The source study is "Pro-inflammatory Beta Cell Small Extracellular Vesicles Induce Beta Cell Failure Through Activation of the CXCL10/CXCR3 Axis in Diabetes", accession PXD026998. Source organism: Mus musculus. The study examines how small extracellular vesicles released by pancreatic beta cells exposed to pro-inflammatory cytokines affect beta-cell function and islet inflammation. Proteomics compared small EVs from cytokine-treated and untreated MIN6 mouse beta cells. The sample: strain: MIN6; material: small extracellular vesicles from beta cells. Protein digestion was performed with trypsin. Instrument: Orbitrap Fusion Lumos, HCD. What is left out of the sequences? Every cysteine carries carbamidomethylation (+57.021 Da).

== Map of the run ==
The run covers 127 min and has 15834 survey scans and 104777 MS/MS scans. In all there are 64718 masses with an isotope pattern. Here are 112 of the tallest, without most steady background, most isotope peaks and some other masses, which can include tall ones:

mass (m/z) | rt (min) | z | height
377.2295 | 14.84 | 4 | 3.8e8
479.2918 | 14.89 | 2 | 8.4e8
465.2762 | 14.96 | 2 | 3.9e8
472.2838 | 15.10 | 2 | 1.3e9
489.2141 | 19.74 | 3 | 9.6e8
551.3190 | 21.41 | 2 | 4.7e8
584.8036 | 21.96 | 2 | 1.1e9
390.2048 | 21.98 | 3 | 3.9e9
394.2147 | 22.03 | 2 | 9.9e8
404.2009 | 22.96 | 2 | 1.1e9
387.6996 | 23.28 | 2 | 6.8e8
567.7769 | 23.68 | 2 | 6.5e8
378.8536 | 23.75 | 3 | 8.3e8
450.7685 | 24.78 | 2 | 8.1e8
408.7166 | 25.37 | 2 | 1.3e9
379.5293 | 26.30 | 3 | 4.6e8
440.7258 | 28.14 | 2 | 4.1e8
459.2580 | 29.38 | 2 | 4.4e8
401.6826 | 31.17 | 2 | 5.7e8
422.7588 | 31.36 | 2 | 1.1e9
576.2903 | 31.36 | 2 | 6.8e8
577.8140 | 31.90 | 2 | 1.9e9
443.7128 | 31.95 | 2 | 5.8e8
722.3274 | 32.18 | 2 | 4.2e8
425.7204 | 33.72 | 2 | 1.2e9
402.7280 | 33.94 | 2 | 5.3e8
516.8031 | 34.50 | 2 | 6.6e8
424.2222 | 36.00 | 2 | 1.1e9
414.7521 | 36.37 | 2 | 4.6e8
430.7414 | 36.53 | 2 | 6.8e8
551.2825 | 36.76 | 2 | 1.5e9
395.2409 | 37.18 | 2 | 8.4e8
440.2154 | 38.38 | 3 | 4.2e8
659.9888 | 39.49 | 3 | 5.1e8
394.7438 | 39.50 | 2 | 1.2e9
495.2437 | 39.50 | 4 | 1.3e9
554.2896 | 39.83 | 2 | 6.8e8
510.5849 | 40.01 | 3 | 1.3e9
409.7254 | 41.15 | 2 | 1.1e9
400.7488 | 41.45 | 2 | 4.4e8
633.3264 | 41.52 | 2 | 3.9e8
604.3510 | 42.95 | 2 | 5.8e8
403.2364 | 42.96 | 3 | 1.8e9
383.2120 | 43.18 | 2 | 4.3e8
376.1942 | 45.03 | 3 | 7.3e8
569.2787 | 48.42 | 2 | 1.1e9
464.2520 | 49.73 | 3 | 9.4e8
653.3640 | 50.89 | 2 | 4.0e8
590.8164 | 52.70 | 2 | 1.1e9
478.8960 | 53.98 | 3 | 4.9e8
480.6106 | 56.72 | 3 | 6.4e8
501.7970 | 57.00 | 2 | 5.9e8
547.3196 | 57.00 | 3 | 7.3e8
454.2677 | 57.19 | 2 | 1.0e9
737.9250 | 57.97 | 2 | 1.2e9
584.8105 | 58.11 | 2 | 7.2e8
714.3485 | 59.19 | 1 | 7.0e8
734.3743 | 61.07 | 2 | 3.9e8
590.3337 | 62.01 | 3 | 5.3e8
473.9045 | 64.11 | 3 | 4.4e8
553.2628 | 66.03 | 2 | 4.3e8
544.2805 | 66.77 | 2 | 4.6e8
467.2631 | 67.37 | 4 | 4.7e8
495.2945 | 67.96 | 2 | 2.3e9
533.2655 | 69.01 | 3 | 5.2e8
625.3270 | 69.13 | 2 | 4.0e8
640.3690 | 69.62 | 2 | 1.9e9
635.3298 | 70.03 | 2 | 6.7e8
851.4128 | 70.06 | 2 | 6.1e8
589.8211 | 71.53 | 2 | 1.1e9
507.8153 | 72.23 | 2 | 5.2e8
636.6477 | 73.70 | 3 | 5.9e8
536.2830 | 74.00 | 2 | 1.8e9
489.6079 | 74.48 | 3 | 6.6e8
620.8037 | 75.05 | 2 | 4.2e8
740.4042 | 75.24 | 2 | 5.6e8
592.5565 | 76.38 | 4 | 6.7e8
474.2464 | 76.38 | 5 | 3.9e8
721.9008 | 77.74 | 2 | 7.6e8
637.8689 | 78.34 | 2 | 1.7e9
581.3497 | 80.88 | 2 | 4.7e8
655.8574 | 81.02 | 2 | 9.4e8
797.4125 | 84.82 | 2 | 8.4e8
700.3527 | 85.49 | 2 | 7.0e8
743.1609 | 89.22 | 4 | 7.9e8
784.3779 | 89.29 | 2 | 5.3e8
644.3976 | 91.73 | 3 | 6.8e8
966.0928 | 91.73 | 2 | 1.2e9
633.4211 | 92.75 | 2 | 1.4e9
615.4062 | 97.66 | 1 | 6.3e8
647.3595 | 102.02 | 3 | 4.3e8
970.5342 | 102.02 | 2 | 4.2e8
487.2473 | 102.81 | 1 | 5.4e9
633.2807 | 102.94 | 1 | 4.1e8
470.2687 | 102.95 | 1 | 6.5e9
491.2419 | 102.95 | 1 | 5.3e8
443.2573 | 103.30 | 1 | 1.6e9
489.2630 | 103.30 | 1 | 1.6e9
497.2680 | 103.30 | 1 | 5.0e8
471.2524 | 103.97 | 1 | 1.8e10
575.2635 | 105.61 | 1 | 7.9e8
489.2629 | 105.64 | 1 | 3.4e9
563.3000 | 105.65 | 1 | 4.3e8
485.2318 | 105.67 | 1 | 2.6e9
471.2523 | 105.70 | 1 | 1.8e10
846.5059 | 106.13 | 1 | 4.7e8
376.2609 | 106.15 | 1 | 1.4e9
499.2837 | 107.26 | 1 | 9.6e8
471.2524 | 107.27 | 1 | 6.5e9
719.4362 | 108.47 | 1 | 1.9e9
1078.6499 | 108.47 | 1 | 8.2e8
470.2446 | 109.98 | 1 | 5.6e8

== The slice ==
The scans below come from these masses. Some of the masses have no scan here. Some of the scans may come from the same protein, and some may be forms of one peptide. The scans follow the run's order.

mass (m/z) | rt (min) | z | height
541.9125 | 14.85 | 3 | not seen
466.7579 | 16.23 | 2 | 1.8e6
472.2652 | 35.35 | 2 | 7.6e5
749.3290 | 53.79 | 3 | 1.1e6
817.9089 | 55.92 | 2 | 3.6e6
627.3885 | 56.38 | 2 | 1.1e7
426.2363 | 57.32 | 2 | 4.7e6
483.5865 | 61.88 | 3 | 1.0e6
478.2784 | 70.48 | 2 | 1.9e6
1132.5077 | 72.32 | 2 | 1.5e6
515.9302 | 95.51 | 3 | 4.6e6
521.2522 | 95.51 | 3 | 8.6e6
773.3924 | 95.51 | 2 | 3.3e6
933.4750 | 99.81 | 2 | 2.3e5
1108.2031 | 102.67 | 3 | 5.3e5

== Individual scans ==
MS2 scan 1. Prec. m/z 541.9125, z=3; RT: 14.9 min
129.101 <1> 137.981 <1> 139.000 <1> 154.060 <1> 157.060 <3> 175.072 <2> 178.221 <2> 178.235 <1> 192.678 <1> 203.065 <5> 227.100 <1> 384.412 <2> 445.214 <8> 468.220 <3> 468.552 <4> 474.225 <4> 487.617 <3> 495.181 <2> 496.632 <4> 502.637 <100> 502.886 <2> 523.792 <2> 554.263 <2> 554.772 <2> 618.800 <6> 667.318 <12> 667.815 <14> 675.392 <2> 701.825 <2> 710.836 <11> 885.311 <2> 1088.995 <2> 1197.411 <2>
Peak labels:
* 129.101 = y1-18
* 175.072 = a2
* 203.065 = b2
* 445.214 = y11^3
* 474.225 = y12^3
* 554.263 = y9^2
* 618.800 = y10^2
* 667.318 = y11^2
* 667.815 = y11^2 isotope
* 675.392 = y5
* 701.825 = y12-18^2
* 710.836 = y12^2
Best match: SDSPESDTEREKDK picked at isotope +1 0.90

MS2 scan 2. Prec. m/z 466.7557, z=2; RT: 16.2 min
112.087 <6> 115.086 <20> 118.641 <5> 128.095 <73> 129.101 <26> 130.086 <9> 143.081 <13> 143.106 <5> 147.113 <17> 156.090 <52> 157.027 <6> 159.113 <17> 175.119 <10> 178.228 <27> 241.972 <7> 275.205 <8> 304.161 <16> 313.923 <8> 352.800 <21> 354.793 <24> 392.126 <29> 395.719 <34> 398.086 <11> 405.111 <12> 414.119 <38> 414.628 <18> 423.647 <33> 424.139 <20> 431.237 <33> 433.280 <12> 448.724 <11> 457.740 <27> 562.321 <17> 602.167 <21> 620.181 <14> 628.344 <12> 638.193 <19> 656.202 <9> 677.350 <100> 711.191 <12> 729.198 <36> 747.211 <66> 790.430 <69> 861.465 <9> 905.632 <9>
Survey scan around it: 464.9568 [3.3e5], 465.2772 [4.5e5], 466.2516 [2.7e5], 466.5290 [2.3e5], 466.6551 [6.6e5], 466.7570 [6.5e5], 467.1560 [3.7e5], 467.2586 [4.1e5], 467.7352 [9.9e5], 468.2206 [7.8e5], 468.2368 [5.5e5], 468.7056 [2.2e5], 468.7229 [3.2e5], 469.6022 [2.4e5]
Peak labels:
* 115.086 = a2
* 129.101 = y1-18
* 130.086 = y1-17
* 143.081 = b2
* 147.113 = y1
* 275.205 = y2
* 395.719 = y7^2
* 431.237 = y8^2
* 433.280 = y4
* 562.321 = y5
* 677.350 = y6
* 790.430 = y7
* 861.465 = y8
Best match: AAIDEASKK 0.99

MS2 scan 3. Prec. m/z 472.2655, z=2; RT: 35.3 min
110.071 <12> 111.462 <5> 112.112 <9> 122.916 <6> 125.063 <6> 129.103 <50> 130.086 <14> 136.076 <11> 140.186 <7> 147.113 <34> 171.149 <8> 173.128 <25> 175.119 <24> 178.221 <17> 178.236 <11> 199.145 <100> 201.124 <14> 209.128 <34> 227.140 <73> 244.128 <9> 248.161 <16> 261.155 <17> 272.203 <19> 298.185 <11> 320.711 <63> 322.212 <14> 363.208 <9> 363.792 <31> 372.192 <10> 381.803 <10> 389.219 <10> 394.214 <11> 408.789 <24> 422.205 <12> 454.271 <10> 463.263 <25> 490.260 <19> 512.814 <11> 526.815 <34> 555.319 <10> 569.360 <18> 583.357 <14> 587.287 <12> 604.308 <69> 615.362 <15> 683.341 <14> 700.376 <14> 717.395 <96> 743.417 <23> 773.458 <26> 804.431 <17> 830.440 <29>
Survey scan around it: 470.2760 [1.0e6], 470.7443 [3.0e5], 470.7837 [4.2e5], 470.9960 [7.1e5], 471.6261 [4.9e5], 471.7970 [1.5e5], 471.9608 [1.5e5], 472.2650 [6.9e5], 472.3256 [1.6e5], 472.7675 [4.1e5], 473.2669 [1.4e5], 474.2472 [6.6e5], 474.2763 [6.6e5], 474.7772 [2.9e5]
Peak labels:
* 112.112 = a1
* 129.103 = y1-18
* 130.086 = y1-17
* 147.113 = y1
* 173.128 = internal SI-28
* 199.145 = a2
* 201.124 = internal SI
* 209.128 = b2-18
* 227.140 = b2
* 244.128 = y2-17
* 261.155 = y2
* 322.212 = b3-18
* 372.192 = y3-17
* 389.219 = y3
* 454.271 = b4
* 463.263 = precursor-18^2
* 490.260 = y4
* 555.319 = b5
* 587.287 = y5-17
* 604.308 = y5
* 700.376 = y6-17
* 717.395 = y6
* 804.431 = y7
Best match: (+26.02)-LSINTQNK 0.85

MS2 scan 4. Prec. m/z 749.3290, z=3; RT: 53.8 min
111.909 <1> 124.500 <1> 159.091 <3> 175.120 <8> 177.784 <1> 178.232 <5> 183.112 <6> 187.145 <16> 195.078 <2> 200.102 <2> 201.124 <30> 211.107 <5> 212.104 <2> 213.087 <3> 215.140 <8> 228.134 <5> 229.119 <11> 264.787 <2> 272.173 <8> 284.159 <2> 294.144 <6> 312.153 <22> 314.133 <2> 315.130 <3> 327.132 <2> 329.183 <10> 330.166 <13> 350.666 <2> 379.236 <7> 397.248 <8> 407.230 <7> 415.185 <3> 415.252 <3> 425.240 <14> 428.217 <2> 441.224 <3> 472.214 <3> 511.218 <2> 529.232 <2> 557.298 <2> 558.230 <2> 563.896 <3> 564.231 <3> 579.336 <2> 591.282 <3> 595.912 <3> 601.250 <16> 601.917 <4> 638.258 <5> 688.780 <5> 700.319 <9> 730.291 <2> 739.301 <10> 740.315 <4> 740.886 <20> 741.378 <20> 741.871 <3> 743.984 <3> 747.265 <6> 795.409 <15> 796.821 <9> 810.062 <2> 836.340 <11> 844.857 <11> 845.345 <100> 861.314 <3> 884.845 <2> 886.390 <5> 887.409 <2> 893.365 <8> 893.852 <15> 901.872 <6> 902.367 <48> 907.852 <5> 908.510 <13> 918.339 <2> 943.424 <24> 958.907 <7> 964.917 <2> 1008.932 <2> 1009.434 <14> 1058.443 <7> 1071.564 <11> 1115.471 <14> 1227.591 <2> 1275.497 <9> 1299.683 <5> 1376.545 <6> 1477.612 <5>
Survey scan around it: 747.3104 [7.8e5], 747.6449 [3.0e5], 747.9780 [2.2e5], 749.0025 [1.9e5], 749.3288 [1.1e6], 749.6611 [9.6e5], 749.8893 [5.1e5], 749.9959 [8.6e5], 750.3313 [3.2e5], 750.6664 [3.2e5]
Peak labels: none made
Best match: not identified
Seems to contain ions of: EVTINPDTTCGNGWVCEHR/3 at m/z 749.00, with y1 175.120, b2 229.119, b3 330.166, y3 441.224, y4 601.250, y5 700.319, y7 943.424

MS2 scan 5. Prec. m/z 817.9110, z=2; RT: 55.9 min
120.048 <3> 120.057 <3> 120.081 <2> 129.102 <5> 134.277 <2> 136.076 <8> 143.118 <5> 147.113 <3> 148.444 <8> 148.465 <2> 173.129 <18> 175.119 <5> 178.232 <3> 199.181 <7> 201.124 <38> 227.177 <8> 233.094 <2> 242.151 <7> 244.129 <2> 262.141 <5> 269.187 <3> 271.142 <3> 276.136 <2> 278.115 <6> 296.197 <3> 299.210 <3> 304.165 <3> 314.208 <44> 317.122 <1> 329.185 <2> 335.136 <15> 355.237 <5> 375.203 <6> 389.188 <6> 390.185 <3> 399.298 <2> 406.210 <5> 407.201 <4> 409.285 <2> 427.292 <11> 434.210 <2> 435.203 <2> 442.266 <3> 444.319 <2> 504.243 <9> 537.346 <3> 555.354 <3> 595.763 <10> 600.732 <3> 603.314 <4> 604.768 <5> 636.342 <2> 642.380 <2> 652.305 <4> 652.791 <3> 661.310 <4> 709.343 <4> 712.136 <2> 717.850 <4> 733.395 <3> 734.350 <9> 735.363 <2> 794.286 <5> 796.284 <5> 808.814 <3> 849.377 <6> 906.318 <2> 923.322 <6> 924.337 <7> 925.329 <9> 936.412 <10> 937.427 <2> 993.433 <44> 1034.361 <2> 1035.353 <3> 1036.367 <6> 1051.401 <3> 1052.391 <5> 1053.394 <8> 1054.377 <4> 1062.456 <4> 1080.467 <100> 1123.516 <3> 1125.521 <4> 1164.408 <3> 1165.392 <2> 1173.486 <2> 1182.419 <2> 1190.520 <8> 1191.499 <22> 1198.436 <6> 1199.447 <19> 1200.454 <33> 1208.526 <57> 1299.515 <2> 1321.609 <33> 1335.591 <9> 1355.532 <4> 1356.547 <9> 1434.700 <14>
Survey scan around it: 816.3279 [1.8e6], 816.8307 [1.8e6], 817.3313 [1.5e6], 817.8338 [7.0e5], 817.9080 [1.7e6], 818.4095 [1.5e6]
Peak labels:
* 173.129 = a2
* 175.119 = y1
* 199.181 = internal IL-28
* 201.124 = b2
* 227.177 = internal IL
* 242.151 = internal LQ
* 296.197 = b3-18
* 304.165 = y2
* 314.208 = b3
* 329.185 = internal LQS
* 355.237 = internal ILQ
* 375.203 = y3
* 399.298 = a4
* 409.285 = b4-18
* 427.292 = b4
* 442.266 = internal ILQS
* 504.243 = y4
* 537.346 = b5-18
* 555.354 = b5
* 595.763 = y11-18^2
* 603.314 = y5
* 604.768 = y11^2
* 642.380 = b6
* 652.305 = y12-18^2
* 652.791 = y12-17^2
* 661.310 = y12^2
* 709.343 = y13-17^2
* 717.850 = y13^2
* 734.350 = y6
* 849.377 = y7
* 936.412 = y8
* 993.433 = y9
* 1062.456 = y10-18
* 1080.467 = y10
* 1190.520 = y11-18
* 1191.499 = y11-17
* 1208.526 = y11
* 1321.609 = y12
* 1434.700 = y13
Best match: TVILQSGSDMVEAER 0.99

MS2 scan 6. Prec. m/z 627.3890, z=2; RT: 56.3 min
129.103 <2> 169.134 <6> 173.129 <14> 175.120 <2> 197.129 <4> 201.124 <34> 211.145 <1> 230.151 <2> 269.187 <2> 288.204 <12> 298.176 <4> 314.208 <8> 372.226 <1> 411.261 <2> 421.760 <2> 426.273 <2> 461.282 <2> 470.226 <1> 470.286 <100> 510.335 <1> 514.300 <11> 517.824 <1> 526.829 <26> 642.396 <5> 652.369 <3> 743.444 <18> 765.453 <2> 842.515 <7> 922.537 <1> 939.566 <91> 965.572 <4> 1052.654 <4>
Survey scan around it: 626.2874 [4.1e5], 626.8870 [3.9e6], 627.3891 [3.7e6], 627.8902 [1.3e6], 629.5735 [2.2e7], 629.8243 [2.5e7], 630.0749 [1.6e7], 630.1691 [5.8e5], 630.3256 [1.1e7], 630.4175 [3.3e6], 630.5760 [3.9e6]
Peak labels: none made
Best match: unidentified
Seems to contain ions of: SLLPVTKPEIR/2 at m/z 626.89, with y1 175.120, b2 201.124, y2 288.204, b3 314.208, b4 411.261, y4 514.300, y5 642.396, y6 743.444, y7 842.515, y8 939.566, b9 965.572

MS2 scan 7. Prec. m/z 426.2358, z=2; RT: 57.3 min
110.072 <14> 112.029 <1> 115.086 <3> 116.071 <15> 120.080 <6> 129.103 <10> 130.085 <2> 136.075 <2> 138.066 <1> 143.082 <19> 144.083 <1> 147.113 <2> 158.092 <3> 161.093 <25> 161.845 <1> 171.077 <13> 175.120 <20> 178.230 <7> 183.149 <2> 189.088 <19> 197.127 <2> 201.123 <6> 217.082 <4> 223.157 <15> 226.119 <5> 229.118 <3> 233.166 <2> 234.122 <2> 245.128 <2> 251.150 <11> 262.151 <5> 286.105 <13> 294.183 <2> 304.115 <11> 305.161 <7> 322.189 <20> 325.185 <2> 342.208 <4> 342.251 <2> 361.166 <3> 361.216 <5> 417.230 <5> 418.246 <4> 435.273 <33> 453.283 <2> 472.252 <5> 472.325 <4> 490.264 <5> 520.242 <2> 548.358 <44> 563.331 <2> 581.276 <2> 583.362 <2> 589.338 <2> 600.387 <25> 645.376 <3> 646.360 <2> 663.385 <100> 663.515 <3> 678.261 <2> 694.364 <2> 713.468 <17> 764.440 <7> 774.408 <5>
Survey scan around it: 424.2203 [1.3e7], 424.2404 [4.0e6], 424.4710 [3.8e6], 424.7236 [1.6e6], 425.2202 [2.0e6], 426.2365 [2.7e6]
Peak labels:
* 120.080 = immonium F
* 158.092 = y1-17
* 161.093 = a2
* 171.077 = b2-18
* 175.120 = y1
* 189.088 = b2
* 201.123 = internal DL-28
* 217.082 = internal TD
* 229.118 = internal DL
* 286.105 = b3-18
* 304.115 = b3
* 305.161 = y2-17
* 322.189 = y2
* 417.230 = precursor-18^2
* 418.246 = y3-17
* 435.273 = y3
* 548.358 = y4
* 645.376 = y5-18
* 646.360 = y5-17
* 663.385 = y5
* 764.440 = y6
Best match: STDLLFR 0.99

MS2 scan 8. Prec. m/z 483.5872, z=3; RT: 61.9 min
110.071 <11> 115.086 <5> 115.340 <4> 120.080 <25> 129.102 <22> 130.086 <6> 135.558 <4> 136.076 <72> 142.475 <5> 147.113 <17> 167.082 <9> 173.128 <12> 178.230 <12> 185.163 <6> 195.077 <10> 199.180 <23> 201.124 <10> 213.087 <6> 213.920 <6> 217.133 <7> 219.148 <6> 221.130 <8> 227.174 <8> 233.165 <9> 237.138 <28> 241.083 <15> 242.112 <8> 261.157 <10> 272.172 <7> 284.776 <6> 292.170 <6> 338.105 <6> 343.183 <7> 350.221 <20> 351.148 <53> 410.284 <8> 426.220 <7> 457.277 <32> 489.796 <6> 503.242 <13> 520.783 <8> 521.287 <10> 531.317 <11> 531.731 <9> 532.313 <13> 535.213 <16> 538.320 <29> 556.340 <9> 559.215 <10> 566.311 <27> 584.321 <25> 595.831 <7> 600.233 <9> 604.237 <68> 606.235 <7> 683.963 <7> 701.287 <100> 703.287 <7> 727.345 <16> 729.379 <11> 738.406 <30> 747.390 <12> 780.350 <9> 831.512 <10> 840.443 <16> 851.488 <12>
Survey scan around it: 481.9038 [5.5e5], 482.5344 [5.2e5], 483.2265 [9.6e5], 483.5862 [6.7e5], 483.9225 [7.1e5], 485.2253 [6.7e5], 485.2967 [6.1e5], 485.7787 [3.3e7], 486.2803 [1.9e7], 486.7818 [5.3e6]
Peak labels:
* 120.080 = immonium F
* 129.102 = y1-18
* 130.086 = y1-17
* 147.113 = y1
* 241.083 = b2-18
* 261.157 = y2
* 457.277 = y4
* 489.796 = y8^2
* 538.320 = y9^2
* 556.340 = y5
* 595.831 = y10^2
* 600.233 = b5-18
* 831.512 = y7
Best match: EEDPFFKVPVNK 0.99

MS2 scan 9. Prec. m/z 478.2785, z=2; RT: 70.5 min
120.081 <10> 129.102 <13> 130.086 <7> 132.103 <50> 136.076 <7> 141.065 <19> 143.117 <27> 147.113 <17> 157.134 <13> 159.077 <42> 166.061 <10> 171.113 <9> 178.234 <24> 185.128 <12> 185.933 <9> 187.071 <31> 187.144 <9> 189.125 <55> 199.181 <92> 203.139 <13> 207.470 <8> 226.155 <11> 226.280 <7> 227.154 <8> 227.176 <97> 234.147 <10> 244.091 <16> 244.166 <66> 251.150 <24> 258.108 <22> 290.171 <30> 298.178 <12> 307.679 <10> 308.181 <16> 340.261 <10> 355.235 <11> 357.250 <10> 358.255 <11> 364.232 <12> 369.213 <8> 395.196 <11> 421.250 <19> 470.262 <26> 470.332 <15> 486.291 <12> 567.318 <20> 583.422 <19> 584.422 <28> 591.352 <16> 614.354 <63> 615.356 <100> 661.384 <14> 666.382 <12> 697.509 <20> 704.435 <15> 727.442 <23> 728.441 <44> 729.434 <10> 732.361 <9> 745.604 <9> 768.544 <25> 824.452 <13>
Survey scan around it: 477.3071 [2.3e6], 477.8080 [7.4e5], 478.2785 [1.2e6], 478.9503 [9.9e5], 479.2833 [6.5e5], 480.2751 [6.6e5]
Peak labels:
* 132.103 = y1
* 171.113 = y2-18
* 189.125 = y2
* 199.181 = a2
* 227.176 = b2
* 290.171 = y3
* 298.178 = internal PVT
* 355.235 = b3
* 470.262 = b4
* 486.291 = y5
* 567.318 = b5
* 666.382 = b6
* 824.452 = b8
Best match: LIQDPVTGI 0.50; else LIQDPVTGL 0.50

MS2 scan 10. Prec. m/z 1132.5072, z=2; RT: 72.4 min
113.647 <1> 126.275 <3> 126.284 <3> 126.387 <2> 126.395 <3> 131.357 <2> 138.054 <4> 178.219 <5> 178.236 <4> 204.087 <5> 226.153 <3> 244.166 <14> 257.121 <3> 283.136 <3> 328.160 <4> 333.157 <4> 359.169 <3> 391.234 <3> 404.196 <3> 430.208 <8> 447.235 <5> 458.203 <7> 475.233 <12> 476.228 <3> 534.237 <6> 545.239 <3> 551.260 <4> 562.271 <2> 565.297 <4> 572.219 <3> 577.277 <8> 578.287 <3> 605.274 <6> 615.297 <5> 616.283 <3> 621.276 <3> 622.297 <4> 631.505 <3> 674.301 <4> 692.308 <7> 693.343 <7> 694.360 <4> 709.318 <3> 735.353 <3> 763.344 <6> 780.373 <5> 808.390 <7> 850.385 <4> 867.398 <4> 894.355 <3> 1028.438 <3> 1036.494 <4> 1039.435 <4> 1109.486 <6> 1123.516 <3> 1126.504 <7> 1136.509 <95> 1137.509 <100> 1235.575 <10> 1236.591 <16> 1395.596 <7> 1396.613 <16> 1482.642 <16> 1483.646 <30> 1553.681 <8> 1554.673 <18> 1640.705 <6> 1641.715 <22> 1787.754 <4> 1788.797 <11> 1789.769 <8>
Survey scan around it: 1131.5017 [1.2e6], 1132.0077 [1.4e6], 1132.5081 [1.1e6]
Peak labels: none made
Best match: unassigned
Seems to contain ions of: AAANFFSASCVPCADQSSFPK/2 at m/z 1131.50, with y2 244.166, b4 328.160, y3 391.234, b5 475.233, y5 565.297, b6 622.297, b8 780.373, b9 867.398, b11 1126.504, y10 1136.509, y11 1235.575, y12 1395.596, y13 1482.642, y14 1553.681, y15 1640.705

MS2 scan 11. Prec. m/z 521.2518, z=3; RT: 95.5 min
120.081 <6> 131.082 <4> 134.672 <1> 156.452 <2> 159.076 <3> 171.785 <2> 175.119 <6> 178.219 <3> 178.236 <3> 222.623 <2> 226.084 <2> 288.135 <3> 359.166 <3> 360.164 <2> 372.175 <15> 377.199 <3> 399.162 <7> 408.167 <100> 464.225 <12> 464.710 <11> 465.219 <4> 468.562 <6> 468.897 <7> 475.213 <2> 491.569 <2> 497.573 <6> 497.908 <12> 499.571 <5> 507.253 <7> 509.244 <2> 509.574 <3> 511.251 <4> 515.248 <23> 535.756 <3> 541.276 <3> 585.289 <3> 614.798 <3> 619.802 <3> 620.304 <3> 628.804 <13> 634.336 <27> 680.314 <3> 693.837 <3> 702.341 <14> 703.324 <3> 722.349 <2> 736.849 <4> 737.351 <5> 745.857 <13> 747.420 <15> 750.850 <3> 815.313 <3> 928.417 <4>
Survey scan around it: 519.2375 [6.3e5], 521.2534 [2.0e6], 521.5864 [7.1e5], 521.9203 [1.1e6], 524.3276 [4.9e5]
Peak labels:
* 120.081 = immonium F
* 131.082 = a2
* 159.076 = b2
* 175.119 = y1
* 288.135 = b3-18
* 360.164 = y3-17
* 377.199 = y3
* 464.225 = y4
* 468.562 = y13^3
* 468.897 = y13^3 isotope
* 497.573 = y14^3
* 515.248 = precursor-18^3
* 535.756 = y10^2
* 585.289 = y11^2
* 619.802 = y12-18^2
* 620.304 = y12-18^2 isotope
* 628.804 = y12^2
* 634.336 = y6
* 693.837 = y13-17^2
* 702.341 = y13^2
* 736.849 = y14-18^2
* 737.351 = y14-17^2
* 745.857 = y14^2
* 747.420 = y7
* 815.313 = b8
* 928.417 = b9
Best match: ASFSVLGDILGSAMR + a calcium ion in place of two protons (+37.947 Da) (site open) 0.90

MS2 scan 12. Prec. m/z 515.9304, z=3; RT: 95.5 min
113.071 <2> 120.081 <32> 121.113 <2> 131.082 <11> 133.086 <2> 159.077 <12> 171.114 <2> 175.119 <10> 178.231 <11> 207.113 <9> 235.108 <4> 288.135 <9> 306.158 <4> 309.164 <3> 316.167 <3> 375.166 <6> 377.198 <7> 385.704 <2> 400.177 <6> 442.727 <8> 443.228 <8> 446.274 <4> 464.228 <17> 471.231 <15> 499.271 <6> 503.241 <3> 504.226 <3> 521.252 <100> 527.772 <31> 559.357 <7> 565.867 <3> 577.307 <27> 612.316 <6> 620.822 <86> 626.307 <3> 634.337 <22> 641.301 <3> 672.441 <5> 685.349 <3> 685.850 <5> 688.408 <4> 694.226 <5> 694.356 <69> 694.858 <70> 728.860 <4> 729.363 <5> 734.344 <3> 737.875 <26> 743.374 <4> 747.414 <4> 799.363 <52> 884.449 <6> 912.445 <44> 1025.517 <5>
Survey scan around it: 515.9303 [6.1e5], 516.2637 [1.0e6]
Against scan 11, the neutral mass is about 15.96 Da lighter. The peaks in common include scan 11's b2, y1, y3, y4, y6 and y7. Moved by the same mass, divided by the ion's charge: that scan's b8 to 799.363, b9 to 912.445, y10^2 to 527.772, y11^2 to 577.307, y12^2 to 620.822.
Peak labels:
* 120.081 = immonium F
* 131.082 = a2
* 159.077 = b2
* 171.114 = internal LG
* 175.119 = y1
* 207.113 = internal SF-28
* 235.108 = internal SF
* 288.135 = b3-18
* 306.158 = y2
* 375.166 = b4-18
* 377.198 = y3
* 464.228 = y4
* 471.231 = y9^2
* 503.241 = y5-18
* 504.226 = y5-17
* 521.252 = y5
* 527.772 = y10^2
* 577.307 = y11^2
* 612.316 = y12-17^2
* 620.822 = y12^2
* 634.337 = y6
* 685.349 = y13-18^2
* 685.850 = y13-17^2
* 694.356 = y13^2
* 694.858 = y13^2 isotope
* 728.860 = y14-18^2
* 729.363 = y14-17^2
* 737.875 = y14^2
* 747.414 = y7
* 799.363 = b8
* 884.449 = a9
* 912.445 = b9
* 1025.517 = b10
Best match: ASFSVLGDILGSAMR with a sodium ion in place of a proton (+21.982 Da) (unlocalised) 0.90

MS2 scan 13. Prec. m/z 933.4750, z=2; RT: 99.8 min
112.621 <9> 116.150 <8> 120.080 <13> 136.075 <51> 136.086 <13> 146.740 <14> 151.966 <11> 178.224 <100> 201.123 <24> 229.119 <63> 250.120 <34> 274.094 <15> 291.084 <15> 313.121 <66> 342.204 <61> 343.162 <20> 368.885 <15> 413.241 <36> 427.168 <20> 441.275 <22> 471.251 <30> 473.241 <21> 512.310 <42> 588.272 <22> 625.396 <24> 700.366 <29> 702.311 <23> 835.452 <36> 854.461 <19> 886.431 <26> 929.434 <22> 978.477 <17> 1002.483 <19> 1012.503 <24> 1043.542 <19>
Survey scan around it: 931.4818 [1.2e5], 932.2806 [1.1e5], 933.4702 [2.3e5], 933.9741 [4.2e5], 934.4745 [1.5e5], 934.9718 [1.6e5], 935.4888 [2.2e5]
Peak labels:
* 120.080 = immonium F
* 136.075 = immonium Y
* 201.123 = a2
* 229.119 = b2
* 313.121 = y2
* 342.204 = b3
* 343.162 = internal IND
* 413.241 = internal EIVA
* 427.168 = y3
* 441.275 = b4
* 473.241 = internal DPFI
* 512.310 = b5
* 625.396 = b6
* 700.366 = internal PFIDLN
* 854.461 = b8
Best match: VEIVAINDPFIDLNYM 0.99

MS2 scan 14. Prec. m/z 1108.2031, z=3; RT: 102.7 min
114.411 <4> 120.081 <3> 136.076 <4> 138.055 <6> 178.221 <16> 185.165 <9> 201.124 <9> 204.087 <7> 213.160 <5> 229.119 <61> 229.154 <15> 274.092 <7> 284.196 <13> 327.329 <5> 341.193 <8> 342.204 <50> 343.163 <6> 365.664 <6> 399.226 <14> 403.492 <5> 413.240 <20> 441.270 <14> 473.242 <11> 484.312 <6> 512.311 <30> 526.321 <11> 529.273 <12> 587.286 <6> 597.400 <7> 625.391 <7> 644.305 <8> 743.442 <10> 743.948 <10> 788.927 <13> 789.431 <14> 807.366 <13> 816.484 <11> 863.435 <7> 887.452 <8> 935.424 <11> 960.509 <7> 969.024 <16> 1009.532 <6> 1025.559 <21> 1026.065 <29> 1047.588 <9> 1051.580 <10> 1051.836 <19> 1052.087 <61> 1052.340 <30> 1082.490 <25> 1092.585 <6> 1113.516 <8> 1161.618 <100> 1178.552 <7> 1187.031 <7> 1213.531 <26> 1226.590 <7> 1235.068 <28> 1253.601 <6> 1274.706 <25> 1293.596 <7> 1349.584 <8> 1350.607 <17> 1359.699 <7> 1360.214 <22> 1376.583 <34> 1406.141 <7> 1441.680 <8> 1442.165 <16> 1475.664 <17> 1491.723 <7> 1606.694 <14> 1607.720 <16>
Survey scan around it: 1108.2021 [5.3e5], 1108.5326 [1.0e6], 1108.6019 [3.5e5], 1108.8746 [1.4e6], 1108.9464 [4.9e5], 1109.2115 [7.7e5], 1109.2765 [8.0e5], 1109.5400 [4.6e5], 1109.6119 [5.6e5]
Compared with scan 13, this peptide measures about 1456.65 Da heavier. Recurring here: scan 13's b2, b3, b4, b5 and b6.
Peak labels:
* 120.081 = immonium F
* 136.076 = immonium Y
* 201.124 = a2
* 229.119 = b2
* 284.196 = internal IVA
* 341.193 = y3
* 342.204 = b3
* 343.163 = internal IND
* 413.240 = internal EIVA
* 441.270 = b4
* 473.242 = internal DPFI
* 484.312 = a5
* 512.311 = b5
* 529.273 = y5
* 597.400 = a6
* 625.391 = b6
* 644.305 = y6
* 807.366 = y7
* 935.424 = y8
* 1082.490 = y9
* 1213.531 = y10
* 1235.068 = y20^2
* 1349.584 = y22^2
* 1376.583 = y11
* 1406.141 = y23^2
* 1441.680 = y24^2
* 1475.664 = y12
* 1606.694 = y13
Best match: VEIVAINDPFIDLNYMVYMFQYDSTHGK 0.99

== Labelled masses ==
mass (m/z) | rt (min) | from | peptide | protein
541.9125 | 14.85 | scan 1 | SDSPESDTEREKDK picked at isotope +1 | Prpf40a
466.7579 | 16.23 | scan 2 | AAIDEASKK | -
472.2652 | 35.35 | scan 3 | (+26.02)-LSINTQNK | -
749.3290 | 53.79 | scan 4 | unknown | -
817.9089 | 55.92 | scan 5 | TVILQSGSDMVEAER | -
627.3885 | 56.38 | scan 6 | unknown | -
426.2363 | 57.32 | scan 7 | STDLLFR | Cenpa
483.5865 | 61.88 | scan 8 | EEDPFFKVPVNK | -
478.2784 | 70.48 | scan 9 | LIQDPVTGI (I or L uncertain) | -
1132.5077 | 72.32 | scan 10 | unknown | -
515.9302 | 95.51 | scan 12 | ASFSVLGDILGSAMR with a sodium ion in place of a proton (+21.982 Da); the site is not settled | -
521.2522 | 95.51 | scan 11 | ASFSVLGDILGSAMR with a calcium ion in place of two protons (+37.947 Da) (unlocalised) | -
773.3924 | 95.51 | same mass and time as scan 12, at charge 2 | ASFSVLGDILGSAMR with a sodium ion in place of a proton (+21.982 Da); the site is not settled | -
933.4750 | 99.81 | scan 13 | VEIVAINDPFIDLNYM | Gapdh
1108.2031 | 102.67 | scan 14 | VEIVAINDPFIDLNYMVYMFQYDSTHGK | Gapdh

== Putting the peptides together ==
- Scans 13 and 14: 2 peptides of Glyceraldehyde-3-phosphate dehydrogenase (Gapdh, P16858). These scans cover residues 26-53 of its 333 residues.